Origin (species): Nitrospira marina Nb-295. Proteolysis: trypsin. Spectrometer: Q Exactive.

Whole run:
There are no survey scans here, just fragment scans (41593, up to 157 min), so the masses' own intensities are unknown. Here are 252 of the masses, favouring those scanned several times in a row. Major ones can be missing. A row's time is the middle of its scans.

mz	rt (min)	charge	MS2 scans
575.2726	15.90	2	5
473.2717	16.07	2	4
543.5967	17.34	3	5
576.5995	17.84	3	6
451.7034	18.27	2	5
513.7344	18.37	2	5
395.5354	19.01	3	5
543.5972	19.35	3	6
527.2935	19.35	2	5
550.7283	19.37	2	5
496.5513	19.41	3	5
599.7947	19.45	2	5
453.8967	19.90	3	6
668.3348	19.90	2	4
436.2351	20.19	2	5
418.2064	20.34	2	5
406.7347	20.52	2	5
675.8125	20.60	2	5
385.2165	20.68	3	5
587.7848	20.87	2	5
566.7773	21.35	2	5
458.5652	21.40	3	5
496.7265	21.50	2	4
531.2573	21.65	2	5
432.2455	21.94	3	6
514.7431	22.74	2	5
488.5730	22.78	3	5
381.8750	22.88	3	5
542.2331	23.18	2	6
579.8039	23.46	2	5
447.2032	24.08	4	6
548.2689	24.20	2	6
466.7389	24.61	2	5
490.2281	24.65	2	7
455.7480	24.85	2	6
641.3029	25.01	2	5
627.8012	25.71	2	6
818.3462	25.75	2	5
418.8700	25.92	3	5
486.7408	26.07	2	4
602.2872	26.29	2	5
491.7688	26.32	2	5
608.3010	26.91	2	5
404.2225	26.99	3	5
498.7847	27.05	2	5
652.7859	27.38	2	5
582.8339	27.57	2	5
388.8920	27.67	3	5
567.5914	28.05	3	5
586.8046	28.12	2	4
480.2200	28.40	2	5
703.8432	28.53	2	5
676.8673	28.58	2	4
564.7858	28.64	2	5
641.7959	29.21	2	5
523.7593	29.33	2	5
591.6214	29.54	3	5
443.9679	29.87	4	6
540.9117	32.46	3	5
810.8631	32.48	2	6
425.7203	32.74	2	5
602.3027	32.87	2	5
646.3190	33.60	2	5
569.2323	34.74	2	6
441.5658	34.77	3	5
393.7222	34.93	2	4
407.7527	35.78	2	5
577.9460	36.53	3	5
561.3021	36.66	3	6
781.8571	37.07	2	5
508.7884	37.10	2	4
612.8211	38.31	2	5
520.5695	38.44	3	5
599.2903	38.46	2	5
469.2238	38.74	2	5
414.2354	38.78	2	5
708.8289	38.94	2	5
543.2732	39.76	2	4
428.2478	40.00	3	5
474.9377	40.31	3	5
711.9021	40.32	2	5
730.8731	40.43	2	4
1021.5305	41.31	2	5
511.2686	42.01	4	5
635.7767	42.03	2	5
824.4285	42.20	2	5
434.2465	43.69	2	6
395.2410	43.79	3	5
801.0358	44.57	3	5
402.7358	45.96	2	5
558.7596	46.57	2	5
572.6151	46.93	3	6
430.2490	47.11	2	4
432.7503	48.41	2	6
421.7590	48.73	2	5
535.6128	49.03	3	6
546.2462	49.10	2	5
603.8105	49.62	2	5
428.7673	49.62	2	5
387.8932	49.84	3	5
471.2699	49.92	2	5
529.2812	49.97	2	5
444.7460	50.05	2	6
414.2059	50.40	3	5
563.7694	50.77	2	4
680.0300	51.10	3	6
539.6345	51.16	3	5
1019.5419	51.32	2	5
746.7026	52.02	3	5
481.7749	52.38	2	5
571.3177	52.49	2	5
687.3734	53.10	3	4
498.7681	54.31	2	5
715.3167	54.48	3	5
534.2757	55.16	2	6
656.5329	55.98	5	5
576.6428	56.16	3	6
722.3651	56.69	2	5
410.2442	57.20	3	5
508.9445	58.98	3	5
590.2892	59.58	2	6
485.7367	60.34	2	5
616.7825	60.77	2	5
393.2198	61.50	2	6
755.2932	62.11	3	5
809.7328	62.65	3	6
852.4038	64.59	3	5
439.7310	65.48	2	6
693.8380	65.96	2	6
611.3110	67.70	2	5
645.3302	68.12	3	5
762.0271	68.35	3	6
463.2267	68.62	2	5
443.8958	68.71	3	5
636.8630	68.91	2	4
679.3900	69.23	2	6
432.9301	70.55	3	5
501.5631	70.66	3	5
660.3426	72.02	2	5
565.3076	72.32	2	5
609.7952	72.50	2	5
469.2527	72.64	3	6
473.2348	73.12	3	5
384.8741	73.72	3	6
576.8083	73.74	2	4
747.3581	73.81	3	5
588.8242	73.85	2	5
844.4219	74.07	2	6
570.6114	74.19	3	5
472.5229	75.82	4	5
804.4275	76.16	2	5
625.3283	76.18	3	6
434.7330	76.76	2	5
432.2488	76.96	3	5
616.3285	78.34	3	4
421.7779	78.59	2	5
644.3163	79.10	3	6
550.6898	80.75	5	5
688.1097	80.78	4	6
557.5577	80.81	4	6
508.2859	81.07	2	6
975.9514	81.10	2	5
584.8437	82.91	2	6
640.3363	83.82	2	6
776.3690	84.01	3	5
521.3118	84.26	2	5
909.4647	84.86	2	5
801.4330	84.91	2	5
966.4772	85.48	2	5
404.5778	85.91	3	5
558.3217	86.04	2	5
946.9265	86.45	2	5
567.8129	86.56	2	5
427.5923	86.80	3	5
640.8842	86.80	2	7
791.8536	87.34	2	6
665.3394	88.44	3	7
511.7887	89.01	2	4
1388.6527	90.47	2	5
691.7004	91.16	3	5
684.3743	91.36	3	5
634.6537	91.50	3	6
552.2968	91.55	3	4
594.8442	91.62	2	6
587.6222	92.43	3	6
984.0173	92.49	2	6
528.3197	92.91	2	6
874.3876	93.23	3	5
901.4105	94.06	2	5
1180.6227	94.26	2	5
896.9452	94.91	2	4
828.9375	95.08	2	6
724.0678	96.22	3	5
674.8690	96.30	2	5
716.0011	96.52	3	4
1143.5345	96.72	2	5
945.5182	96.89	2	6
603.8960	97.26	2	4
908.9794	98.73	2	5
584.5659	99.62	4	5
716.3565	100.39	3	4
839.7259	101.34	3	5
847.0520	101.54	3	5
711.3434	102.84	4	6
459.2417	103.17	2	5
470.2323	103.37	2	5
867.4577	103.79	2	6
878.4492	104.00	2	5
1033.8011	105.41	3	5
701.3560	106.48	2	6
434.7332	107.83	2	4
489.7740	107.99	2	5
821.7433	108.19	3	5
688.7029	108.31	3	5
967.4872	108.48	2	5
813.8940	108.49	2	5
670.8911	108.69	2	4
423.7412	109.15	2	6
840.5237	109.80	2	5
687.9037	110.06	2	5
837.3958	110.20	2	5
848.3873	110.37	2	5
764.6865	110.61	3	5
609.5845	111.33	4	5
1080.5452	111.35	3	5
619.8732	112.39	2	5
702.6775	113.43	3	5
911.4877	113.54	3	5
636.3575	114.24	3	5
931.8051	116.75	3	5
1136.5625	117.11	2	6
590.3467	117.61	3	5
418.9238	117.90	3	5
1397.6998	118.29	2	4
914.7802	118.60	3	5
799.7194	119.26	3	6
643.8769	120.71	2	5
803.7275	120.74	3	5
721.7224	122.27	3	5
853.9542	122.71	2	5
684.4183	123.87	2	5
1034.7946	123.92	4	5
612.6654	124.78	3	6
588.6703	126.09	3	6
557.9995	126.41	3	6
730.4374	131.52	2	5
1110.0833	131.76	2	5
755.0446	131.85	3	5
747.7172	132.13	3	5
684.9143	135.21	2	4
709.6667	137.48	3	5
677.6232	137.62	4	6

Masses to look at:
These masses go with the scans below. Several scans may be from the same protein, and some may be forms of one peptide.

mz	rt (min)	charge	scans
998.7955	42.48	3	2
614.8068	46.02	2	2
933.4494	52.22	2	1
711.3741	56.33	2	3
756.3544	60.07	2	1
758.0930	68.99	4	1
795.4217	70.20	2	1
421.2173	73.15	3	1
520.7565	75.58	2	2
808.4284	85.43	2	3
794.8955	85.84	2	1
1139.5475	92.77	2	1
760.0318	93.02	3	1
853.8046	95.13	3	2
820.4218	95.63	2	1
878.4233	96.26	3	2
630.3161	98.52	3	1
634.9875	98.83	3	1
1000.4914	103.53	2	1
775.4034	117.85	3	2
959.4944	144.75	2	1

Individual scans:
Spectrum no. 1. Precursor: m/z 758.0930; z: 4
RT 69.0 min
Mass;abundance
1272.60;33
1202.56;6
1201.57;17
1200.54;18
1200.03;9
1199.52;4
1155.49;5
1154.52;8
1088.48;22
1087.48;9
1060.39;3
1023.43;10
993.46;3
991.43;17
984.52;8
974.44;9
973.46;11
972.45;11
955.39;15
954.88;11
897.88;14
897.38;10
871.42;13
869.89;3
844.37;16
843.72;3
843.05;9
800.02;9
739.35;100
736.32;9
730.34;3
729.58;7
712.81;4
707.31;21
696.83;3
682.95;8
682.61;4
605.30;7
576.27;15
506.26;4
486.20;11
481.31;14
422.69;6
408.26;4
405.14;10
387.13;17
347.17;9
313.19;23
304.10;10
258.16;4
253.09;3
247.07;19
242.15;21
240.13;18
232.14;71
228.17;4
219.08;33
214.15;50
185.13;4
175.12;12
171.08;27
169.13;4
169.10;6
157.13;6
Peak assignments: no ion series assigned
Assignment: none found

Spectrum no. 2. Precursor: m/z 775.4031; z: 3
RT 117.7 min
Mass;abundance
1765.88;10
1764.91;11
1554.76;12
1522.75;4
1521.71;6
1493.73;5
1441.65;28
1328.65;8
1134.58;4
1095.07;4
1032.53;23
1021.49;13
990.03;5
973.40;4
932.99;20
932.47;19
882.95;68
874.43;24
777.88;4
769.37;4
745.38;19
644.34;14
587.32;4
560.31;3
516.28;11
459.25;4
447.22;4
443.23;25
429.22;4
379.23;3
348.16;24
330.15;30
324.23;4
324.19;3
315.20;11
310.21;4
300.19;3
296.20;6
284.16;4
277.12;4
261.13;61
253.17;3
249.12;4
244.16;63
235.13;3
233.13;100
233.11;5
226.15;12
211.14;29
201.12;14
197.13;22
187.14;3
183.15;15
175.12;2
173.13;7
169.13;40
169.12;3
Peak assignments: no ion series assigned
Assignment: not identified

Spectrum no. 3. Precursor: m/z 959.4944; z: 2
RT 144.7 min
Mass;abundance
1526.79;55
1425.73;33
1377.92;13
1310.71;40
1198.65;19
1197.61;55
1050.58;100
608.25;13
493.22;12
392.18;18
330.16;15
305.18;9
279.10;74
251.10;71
Peak assignments: 305.18: y3 +SAK | 1050.58: y10 | 1197.61: y11 +F | 1310.71: y12 +L | 1425.73: y13 +D | 1526.79: y14 +T | 279.10: b2 +DY | 392.18: b3 +L | 493.22: b4 +T | 608.25: b5 +D | 251.10: a2 | 330.16: int. LTD
Assignment: DYLTDLFPILEIGTSAK with a sodium ion in place of a proton (+21.982 Da) (unlocalised) (confidence 40%); or something unlisted (confidence 60%)
Protein: Isocitrate dehydrogenase [NADP] (idh, A0A0K2G8E9, Nitrospira moscoviensis), if the peptide is right

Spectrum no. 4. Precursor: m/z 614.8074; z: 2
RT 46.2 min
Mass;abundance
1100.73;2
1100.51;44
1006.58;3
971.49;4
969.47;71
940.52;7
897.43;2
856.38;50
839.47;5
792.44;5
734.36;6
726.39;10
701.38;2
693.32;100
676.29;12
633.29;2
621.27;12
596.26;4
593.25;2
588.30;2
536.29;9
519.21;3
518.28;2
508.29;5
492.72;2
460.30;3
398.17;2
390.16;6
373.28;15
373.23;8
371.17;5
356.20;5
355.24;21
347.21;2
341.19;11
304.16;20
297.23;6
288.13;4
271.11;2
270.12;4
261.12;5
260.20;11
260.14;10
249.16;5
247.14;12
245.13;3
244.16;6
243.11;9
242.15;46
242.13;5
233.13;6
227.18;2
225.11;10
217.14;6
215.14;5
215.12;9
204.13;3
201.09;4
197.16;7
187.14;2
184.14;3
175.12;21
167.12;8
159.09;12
Peak assignments: 175.12: y1 +R | 304.16: y2 +E | 596.26: y4 +YE | 693.32: y5 +P | 856.38: y6 +Y | 969.47: y7 +L | 1100.51: y8 +M | 260.14: b2 +KM | 373.23: b3 +L | 536.29: b4 +Y | 676.29: y5-NH3 | 242.13: b2-H2O | 243.11: b2-NH3 | 356.20: b3-NH3 | 518.28: b4-H2O | 508.29: a4 | 217.14: int. ML-CO | 233.13: int. YP-CO | 245.13: int. ML | 261.12: int. YP | 390.16: int. PYE | 519.21: int. PYEE
Assignment: KMLYPYEER (confidence 99%)
Protein: Putative Nitrite oxidoreductase, beta subunit (NITMOv2_4027, A0A0K2GHK9, Nitrospira moscoviensis)

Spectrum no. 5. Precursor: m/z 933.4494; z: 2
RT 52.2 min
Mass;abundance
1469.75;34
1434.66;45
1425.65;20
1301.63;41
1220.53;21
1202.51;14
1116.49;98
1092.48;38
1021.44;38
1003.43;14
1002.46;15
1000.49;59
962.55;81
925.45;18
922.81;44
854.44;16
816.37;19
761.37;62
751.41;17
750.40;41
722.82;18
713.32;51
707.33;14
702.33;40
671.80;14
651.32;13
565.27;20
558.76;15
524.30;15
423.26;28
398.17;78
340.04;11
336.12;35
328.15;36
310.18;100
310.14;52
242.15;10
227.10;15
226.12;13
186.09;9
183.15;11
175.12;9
Peak assignments: no ion series assigned
Assignment: unknown

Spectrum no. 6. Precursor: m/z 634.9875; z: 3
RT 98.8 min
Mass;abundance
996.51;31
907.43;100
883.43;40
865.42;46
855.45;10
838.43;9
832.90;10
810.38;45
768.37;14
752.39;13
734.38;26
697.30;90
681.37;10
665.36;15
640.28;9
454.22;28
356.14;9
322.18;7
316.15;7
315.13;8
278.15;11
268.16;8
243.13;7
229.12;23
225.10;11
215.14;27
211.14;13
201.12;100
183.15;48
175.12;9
Peak assignments: 278.15: y2 +MK | 640.28: y5 +SC[Propionamide]T | 697.30: y6 +G | 810.38: y7 +L | 907.43: y8 +P | 454.22: y8 2+ | 229.12: b2 +DL | 316.15: b3 +S | 665.36: b6 +LVH | 752.39: b7 +S | 883.43: b8 +M | 996.51: b9 +I | 734.38: b7-H2O | 865.42: b8-H2O | 201.12: a2 | 183.15: int. IP-CO | 211.14: int. IP | 225.10: int. HS | 268.16: int. PLG | 356.14: int. HSM
Assignment: DLSLVHSMIPLGSC[Propionamide]TMK (confidence 70%); or something unlisted (confidence 30%)
Protein: Glycine dehydrogenase (decarboxylating) (gcvP, A0A0K2G6R6, Nitrospira moscoviensis), if the peptide is right

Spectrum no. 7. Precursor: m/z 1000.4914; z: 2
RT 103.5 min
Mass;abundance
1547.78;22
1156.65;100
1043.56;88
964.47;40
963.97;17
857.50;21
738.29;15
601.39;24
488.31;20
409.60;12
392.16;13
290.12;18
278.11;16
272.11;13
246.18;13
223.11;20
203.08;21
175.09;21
Peak assignments: 246.18: y2 +VK | 488.31: y4 +EL | 601.39: y5 +L | 203.08: b2 +AM | 290.12: b3 +S | 272.11: b3-H2O | 175.09: a2 | 392.16: int. YNN
Assignment: AMSYNNFLDANSALELVK (confidence 90%)
Protein: Bifunctional purine biosynthesis protein PurH (purH, A0ABM8RSK6, Nitrospira defluvii)

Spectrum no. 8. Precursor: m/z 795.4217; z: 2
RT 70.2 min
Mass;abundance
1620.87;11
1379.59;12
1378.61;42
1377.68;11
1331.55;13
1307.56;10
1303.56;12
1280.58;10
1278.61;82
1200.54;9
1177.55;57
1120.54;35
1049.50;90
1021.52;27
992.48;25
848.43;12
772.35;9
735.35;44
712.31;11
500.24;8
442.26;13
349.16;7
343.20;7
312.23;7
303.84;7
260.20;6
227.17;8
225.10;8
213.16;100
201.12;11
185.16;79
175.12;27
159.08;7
Peak assignments: 175.12: y1 +R | 735.35: y6 | 848.43: y7 +I | 992.48: y9 +GS | 1049.50: y10 +G | 1120.54: y11 +A | 1177.55: y12 +G | 1278.61: y13 +T | 1377.68: y14 +V | 213.16: b2 +VL | 312.23: b3 +V | 185.16: a2 | 159.08: int. TG | 201.12: int. VT
Assignment: VLVTGAGGSIGSE[Methyl]LC[Carbamidomethyl]R (confidence 85%); or something unlisted (confidence 15%)
Protein: Polysaccharide biosynthesis protein CapD (capD2, D8PGK2, Nitrospira defluvii)

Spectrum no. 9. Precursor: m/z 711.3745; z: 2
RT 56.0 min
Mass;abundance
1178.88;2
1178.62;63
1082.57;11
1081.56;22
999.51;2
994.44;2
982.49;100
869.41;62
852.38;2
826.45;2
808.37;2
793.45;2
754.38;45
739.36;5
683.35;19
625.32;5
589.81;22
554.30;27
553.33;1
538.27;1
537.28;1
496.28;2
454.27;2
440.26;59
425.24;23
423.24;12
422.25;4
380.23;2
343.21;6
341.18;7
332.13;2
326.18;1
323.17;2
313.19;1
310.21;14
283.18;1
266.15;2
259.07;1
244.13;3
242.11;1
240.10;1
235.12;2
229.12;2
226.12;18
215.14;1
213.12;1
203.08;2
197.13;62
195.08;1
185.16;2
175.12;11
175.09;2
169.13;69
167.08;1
Peak assignments: no ion series assigned
Assignment: not identified

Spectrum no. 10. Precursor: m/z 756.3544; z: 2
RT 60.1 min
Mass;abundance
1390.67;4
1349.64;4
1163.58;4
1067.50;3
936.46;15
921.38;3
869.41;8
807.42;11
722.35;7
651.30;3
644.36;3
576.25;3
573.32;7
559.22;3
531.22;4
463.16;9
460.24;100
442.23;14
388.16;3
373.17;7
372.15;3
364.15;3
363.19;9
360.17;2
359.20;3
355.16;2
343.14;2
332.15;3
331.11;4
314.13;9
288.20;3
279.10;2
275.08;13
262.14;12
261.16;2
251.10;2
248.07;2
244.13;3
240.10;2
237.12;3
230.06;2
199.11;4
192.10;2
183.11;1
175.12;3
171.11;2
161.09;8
Peak assignments: 262.14: y2 +DK | 363.19: y3 +T | 460.24: y4 +P | 573.32: y5 +I | 644.36: y6 +A | 807.42: y7 +Y | 936.46: y8 +E | 1163.58: y10 +NI | 463.16: b4 | 576.25: b5 +I | 244.13: y2-H2O | 442.23: y4-H2O | 331.11: b3-H2O | 921.38: b8-H2O | 161.09: a2 | 171.11: int. PT-CO | 199.11: int. PT | 230.06: int. SC[Carbamidomethyl]-H2O | 248.07: int. SC[Carbamidomethyl] | 275.08: int. C[Carbamidomethyl]N | 314.13: int. PTD | 364.15: int. EYA | 388.16: int. C[Carbamidomethyl]NI
Assignment: TSC[Carbamidomethyl]NIEYAIPTDK (confidence 99%)
Protein: 2-oxoacid:ferredoxin oxidoreductase, beta subunit (forB, A0A0K2G8D4, Nitrospira moscoviensis)

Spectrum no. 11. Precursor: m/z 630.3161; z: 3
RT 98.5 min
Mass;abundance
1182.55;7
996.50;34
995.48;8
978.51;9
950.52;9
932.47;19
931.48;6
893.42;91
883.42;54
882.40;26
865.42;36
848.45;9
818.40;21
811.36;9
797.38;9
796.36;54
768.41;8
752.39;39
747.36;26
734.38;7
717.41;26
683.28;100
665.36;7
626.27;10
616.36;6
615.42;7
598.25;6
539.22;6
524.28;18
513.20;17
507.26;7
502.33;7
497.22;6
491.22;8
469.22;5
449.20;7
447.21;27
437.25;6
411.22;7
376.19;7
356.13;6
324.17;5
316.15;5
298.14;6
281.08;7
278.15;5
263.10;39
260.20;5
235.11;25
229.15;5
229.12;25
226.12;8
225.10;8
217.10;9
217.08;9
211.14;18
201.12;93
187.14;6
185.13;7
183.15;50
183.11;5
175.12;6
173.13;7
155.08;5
Peak assignments: 278.15: y2 +MK | 539.22: y4 +C[Carbamidomethyl]T | 626.27: y5 +S | 683.28: y6 +G | 796.36: y7 +L | 893.42: y8 +P | 447.21: y8 2+ | 229.12: b2 +DL | 316.15: b3 +S | 665.36: b6 +LVH | 752.39: b7 +S | 883.42: b8 +M | 996.50: b9 +I | 298.14: b3-H2O | 411.22: b4-H2O | 324.17: b6-H2O 2+ | 734.38: b7-H2O | 865.42: b8-H2O | 978.51: b9-H2O | 797.38: b15-H2O 2+ | 201.12: a2 | 183.15: int. IP-CO | 211.14: int. IP | 225.10: int. HS | 356.13: int. HSM | 437.25: int. SLVH | 469.22: int. HSMI
Assignment: DLSLVHSMIPLGSC[Carbamidomethyl]TMK (confidence 99%)
Protein: Glycine dehydrogenase (decarboxylating) (gcvP, A0A0K2G6R6, Nitrospira moscoviensis)

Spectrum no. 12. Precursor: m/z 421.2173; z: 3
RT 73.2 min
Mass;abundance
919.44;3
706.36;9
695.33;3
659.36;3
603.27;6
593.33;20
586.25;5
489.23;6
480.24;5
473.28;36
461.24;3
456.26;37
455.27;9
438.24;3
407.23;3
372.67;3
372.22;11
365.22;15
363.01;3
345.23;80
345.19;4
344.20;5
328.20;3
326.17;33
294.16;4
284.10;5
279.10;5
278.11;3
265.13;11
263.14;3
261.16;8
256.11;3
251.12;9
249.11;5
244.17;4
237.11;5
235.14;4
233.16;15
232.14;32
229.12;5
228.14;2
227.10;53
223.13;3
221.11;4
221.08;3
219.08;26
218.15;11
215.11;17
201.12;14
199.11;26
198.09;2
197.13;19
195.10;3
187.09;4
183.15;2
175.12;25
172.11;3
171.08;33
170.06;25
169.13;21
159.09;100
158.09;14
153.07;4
Peak assignments: 175.12: y1 +R | 232.14: y2 +G | 345.23: y3 +L | 473.28: y4 +Q | 659.36: y5 +W | 227.10: b2 +PE | 326.17: b3 +V | 489.23: b4 +Y | 603.27: b5 +N | 158.09: y1-NH3 | 215.11: y2-NH3 | 455.27: y4-H2O | 456.26: y4-NH3 | 919.44: y7-NH3 | 586.25: b5-NH3 | 199.11: a2 | 461.24: a4 | 201.12: int. EV-CO | 229.12: int. EV | 235.14: int. VY-CO | 263.14: int. VY | 278.11: int. YN | 159.09: immonium W
Assignment: PEVYNWQLGR (confidence 99%)
Protein: Putative Nitrite oxidoreductase, beta subunit (NITMOv2_4027, A0A0K2GHK9, Nitrospira moscoviensis)

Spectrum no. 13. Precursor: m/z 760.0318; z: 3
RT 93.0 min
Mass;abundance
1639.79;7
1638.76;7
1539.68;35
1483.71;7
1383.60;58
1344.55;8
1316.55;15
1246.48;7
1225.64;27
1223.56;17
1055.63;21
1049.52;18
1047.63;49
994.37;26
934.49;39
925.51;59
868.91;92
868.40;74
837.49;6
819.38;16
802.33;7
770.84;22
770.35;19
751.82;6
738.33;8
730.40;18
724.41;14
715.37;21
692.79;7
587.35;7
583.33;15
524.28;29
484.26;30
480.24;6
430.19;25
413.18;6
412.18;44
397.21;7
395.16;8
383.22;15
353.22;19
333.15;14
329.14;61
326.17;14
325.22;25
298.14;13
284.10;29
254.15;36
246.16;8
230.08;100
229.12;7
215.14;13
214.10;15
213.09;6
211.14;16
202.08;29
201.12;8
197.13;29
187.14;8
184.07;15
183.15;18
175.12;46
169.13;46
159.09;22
Peak assignments: 175.12: y1 +R | 246.16: y2 +A | 383.22: y3 +H | 484.26: y4 +T | 583.33: y5 +V | 730.40: y6 +F | 934.49: y8 +GF | 1049.52: y9 +D | 1223.56: y10 +C[Propionamide] | 1383.60: y11 +C[Carbamidomethyl] | 1539.68: y13 +GV | 770.35: y13 2+ | 1638.76: y14 +V | 868.40: y15 2+ +P | 230.08: b2 +ND | 329.14: b3 +V | 430.19: b4 +T | 412.18: b4-H2O | 202.08: a2 | 169.13: int. PV-CO | 183.15: int. LP-CO | 187.14: int. TL-CO | 197.13: int. PV | 201.12: int. VT | 211.14: int. LP | 215.14: int. TL | 254.15: int. PVG | 353.22: int. PVGV | 868.91: y15 2+ isotope
Assignment: NDVTLPVGVC[Carbamidomethyl]C[Propionamide]DGFFVTHAR (confidence 90%)
Protein: Pyruvate:ferredoxin oxidoreductase alpha subunit (forA, A0A0K2G835, Nitrospira moscoviensis)

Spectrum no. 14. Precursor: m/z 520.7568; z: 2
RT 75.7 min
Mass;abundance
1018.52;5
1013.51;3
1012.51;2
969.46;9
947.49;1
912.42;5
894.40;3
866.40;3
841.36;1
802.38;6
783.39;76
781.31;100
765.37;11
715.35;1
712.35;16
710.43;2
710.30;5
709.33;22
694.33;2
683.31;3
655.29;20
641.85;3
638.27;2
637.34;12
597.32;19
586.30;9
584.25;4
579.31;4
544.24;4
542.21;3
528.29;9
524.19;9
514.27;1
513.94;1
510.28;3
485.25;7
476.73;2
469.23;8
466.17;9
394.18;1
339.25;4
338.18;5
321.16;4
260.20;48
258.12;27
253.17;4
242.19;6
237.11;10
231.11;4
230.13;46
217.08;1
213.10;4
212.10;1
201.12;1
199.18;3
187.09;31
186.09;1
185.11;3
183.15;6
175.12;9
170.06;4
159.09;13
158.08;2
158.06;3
Peak assignments: 260.20: y2 +LK | 712.35: y6 | 783.39: y7 +A | 969.46: y8 +W | 258.12: b2 +AW | 466.17: b4 +AD[Cation:Na] | 781.31: b7 +SLD | 894.40: b8 +L | 242.19: y2-H2O | 694.33: y6-H2O | 765.37: y7-H2O | 476.73: y8-NH3 2+ | 230.13: a2 | 866.40: a8 | 201.12: int. SL | 159.09: immonium W
Assignment: AWADSLDLK with a sodium ion in place of a proton (+21.982 Da); the site is not settled (confidence 90%)
Protein: Peroxiredoxin (bcp2, A0A0K2GIB3, Nitrospira moscoviensis)

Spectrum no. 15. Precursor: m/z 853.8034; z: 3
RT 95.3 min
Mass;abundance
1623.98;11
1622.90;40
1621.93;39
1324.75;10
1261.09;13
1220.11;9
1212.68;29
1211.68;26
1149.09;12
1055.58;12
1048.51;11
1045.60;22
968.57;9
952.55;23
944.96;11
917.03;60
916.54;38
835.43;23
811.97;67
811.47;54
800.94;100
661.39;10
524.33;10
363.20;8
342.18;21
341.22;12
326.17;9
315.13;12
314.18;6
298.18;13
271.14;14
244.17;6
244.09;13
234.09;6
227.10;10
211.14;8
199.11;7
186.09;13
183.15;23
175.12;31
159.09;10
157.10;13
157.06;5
Peak assignments: 175.12: y1 +R | 524.33: y4 +HLV | 661.39: y5 +H | 1055.58: y9 | 1211.68: y11 +GV | 1324.75: y12 +L | 1621.93: y15 +PSL | 811.47: y15 2+ | 916.54: y17 2+ +PI | 157.10: b2 +GV | 271.14: b3 +N | 342.18: b4 +A | 314.18: a4 | 298.18: int. IPS | 315.13: int. NAE | 341.22: int. LGVA | 159.09: immonium W | 811.97: y15 2+ isotope | 1212.68: y11 isotope
Assignment: GVNAEWAPIPSLLGVAAVH[Oxidation]HHLVR (confidence 30%); or something unlisted (confidence 70%)
Protein: Glutamate synthase subunit GltB (gltB, A0ABM8RF61, Nitrospira defluvii), if the peptide is right

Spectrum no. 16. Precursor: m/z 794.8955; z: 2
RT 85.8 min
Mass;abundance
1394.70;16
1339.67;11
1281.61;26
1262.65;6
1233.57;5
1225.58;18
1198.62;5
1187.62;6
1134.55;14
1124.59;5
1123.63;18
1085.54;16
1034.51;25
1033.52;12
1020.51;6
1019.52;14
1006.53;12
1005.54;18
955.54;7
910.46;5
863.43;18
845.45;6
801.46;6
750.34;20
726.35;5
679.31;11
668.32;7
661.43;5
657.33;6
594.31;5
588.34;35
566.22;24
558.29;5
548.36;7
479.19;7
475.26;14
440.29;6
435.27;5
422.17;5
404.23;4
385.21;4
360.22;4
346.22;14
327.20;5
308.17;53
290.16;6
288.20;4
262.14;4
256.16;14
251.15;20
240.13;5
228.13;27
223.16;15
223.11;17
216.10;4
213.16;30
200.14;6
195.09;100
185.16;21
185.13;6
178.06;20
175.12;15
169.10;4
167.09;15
Peak assignments: 262.14: y2 +DK | 422.17: y3 +C[Carbamidomethyl] | 479.19: y4 +G | 566.22: y5 +S | 679.31: y6 +L | 750.34: y7 +A | 1019.52: y10 +AVV | 1134.55: y11 +D | 1281.61: y12 +F | 1394.70: y13 +L | 195.09: b2 +GH | 308.17: b3 +L | 290.16: b3-H2O | 167.09: a2 | 385.21: int. DAVV
Assignment: GHLFDAVVALSGC[Carbamidomethyl]DK (confidence 99%)
Protein: Dihydroxy-acid dehydratase (ilvD, A0A0K2GGT9, Nitrospira moscoviensis)

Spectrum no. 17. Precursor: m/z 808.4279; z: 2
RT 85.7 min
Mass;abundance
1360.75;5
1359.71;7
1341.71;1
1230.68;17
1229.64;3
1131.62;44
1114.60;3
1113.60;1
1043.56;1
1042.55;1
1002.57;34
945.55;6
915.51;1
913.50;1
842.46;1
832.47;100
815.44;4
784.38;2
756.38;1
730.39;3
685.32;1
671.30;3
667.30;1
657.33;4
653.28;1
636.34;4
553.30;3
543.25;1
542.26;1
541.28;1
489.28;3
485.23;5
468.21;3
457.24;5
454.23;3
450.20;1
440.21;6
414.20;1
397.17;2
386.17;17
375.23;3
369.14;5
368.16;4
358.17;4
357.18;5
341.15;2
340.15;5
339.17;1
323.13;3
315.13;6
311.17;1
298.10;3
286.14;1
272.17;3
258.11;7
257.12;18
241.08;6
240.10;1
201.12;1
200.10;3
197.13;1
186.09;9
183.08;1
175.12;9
Peak assignments: 175.12: y1 +R | 375.23: y3 +TV | 489.28: y4 +N | 636.34: y5 +F | 832.47: y7 +PV | 945.55: y8 +I | 1002.57: y9 +G | 1131.62: y10 +E | 1230.68: y11 +V | 1359.71: y12 +E | 257.12: b3 +AGQ | 386.17: b4 +E | 485.23: b5 +V | 671.30: b7 +EG | 784.38: b8 +I | 815.44: y7-NH3 | 1113.60: y10-H2O | 1114.60: y10-NH3 | 1341.71: y12-H2O | 240.10: b3-NH3 | 368.16: b4-H2O | 369.14: b4-NH3 | 468.21: b5-NH3 | 653.28: b7-H2O | 358.17: a4 | 186.09: int. GQ | 197.13: int. PV | 201.12: int. TV | 258.11: int. QE | 286.14: int. VEG | 315.13: int. GQE | 339.17: int. QEV-H2O | 357.18: int. QEV | 414.20: int. GQEV
Assignment: AGQEVEGIPVFNTVR (confidence 99%)
Protein: Succinate--CoA ligase [ADP-forming] subunit alpha (sucD, A0ABM8QH28, Nitrospira defluvii)

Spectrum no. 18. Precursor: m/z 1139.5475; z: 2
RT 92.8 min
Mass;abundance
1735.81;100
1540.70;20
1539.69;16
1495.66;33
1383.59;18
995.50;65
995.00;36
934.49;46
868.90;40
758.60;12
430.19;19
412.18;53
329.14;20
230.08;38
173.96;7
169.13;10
Peak assignments: no ion series assigned
Assignment: none found

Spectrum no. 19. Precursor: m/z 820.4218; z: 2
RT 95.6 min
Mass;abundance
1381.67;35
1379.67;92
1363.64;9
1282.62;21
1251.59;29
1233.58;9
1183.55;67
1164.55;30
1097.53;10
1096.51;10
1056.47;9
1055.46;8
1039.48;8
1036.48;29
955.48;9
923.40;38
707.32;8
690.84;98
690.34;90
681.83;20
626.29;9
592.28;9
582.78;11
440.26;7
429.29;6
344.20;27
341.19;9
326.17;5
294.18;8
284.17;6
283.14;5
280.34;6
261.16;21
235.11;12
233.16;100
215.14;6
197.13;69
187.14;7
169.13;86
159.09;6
Peak assignments: 284.17: y2 +HK | 341.19: y3 +G | 440.26: y4 +V | 1036.48: y9 | 1183.55: y10 +F | 592.28: y10 2+ | 1282.62: y11 +V | 1379.67: y12 +P | 690.34: y12 2+ | 261.16: b2 +FI | 955.48: b8 | 681.83: y12-NH3 2+ | 233.16: a2 | 169.13: int. PV-CO | 197.13: int. PV | 344.20: int. PVF | 690.84: y12 2+ isotope
Assignment: FIPVFVTENMVGHK, carrying a sodium ion in place of a proton (+21.982 Da) at an undetermined site (confidence 90%)
Protein: Small ribosomal subunit protein uS19 (rpsS, A0A0K2G9L0, Nitrospira moscoviensis)

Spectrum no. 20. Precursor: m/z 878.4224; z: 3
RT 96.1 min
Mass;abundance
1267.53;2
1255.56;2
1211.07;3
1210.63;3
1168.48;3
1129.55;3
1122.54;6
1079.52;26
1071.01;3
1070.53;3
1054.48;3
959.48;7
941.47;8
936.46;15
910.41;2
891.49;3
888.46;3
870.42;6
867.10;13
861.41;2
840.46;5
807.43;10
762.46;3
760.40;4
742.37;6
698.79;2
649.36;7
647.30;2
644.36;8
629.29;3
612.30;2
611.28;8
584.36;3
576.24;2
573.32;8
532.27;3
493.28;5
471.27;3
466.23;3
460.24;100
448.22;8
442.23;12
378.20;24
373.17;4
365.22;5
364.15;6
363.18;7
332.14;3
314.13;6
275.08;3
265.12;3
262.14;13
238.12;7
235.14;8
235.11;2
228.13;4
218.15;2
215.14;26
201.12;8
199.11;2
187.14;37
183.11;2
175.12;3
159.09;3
Against scan 10, this peptide measures about 1121.55 Da heavier. Shared peaks include that scan's y2, y3, y4, y5, y6, y7 and y8.
Peak assignments: 262.14: y2 +DK | 363.18: y3 +T | 460.24: y4 +P | 573.32: y5 +I | 644.36: y6 +A | 807.43: y7 +Y | 936.46: y8 +E | 647.30: b6 | 760.40: b7 +I | 888.46: b8 +Q | 959.48: b9 +A | 1122.54: b10 +Y | 442.23: y4-H2O | 466.23: b5-H2O | 629.29: b6-H2O | 742.37: b7-H2O | 870.42: b8-H2O | 941.47: b9-H2O | 201.12: a2 | 199.11: int. PT | 228.13: int. NI | 235.11: int. AY | 265.12: int. TY | 275.08: int. C[Carbamidomethyl]N | 314.13: int. PTD | 364.15: int. EYA | 378.20: int. TYI
Assignment: DIGPTYIQAYTSC[Carbamidomethyl]NIEYAIPTDK (confidence 99%)
Protein: a variant or close relative of 2-oxoacid:ferredoxin oxidoreductase, beta subunit (forB, A0A0K2G8D4, Nitrospira moscoviensis)

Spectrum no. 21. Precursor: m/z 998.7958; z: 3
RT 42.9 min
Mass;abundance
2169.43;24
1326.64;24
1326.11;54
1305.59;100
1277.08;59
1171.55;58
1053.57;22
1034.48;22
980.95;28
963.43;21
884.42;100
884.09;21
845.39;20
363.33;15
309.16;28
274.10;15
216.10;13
Peak assignments: 1305.59: y12 | 963.43: b9 | 845.39: b16 2+
Assignment: AFDPRTMGSVPNVGLM[Oxidation]AQAAEEYGSHDK (confidence 35%); or AFDPRTM[Oxidation]GSVPNVGLMAQAAEEYGSHDK (confidence 10%); or AFDPRTMGSVP[Oxidation]NVGLMAQAAEEYGSHDK (confidence 5%); or something unlisted (confidence 50%)
Positional isomers that this scan does not fully resolve.
Protein: Isocitrate dehydrogenase [NADP] (idh, A0A0K2G8E9, Nitrospira moscoviensis), if the peptide is right

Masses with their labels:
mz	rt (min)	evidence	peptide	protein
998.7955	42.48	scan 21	AFDPRTMGSVPNVGLM[Oxidation]AQAAEEYGSHDK (only a guess)	idh, if the peptide is right
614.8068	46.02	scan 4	KMLYPYEER	Putative Nitrite oxidoreductase, beta subunit (A0A0K2GHK9)
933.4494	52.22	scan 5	unknown	-
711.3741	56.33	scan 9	unknown	-
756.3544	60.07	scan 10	TSC[Carbamidomethyl]NIEYAIPTDK	forB
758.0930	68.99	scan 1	unknown	-
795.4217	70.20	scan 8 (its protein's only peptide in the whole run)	VLVTGAGGSIGSE[Methyl]LC[Carbamidomethyl]R	capD2 (rests on one peptide)
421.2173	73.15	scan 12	PEVYNWQLGR	Putative Nitrite oxidoreductase, beta subunit (A0A0K2GHK9)
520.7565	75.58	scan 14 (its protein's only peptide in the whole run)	AWADSLDLK, carrying a sodium ion in place of a proton (+21.982 Da) at an undetermined site	bcp2 (rests on one peptide)
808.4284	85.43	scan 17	AGQEVEGIPVFNTVR	sucD
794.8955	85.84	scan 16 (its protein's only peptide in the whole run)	GHLFDAVVALSGC[Carbamidomethyl]DK	ilvD (rests on one peptide)
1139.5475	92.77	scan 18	unknown	-
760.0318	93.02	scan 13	NDVTLPVGVC[Carbamidomethyl]C[Propionamide]DGFFVTHAR	forA
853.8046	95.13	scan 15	GVNAEWAPIPSLLGVAAVH[Oxidation]HHLVR (only a guess)	gltB, if the peptide is right
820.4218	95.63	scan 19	FIPVFVTENMVGHK, carrying a sodium ion in place of a proton (+21.982 Da) at an undetermined site	rpsS
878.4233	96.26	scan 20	DIGPTYIQAYTSC[Carbamidomethyl]NIEYAIPTDK	a variant or close relative of forB
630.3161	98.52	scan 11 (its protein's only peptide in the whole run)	DLSLVHSMIPLGSC[Carbamidomethyl]TMK	gcvP (rests on one peptide)
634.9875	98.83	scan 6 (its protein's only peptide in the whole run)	DLSLVHSMIPLGSC[Propionamide]TMK (uncertain)	gcvP, if the peptide is right (rests on one peptide)
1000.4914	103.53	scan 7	AMSYNNFLDANSALELVK	purH
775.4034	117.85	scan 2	unknown	-
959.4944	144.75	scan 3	DYLTDLFPILEIGTSAK, carrying a sodium ion in place of a proton (+21.982 Da) at an undetermined site (only a guess)	idh, if the peptide is right

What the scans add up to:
- Scans 4 and 12: 2 peptides of Putative Nitrite oxidoreductase, beta subunit (NITMOv2_4027, A0A0K2GHK9, Nitrospira moscoviensis). These scans cover residues 2-20 of its 429 residues.
- Scans 10 and 20: 2 peptides of 2-oxoacid:ferredoxin oxidoreductase, beta subunit (forB, A0A0K2G8D4, Nitrospira moscoviensis) or of its close relatives.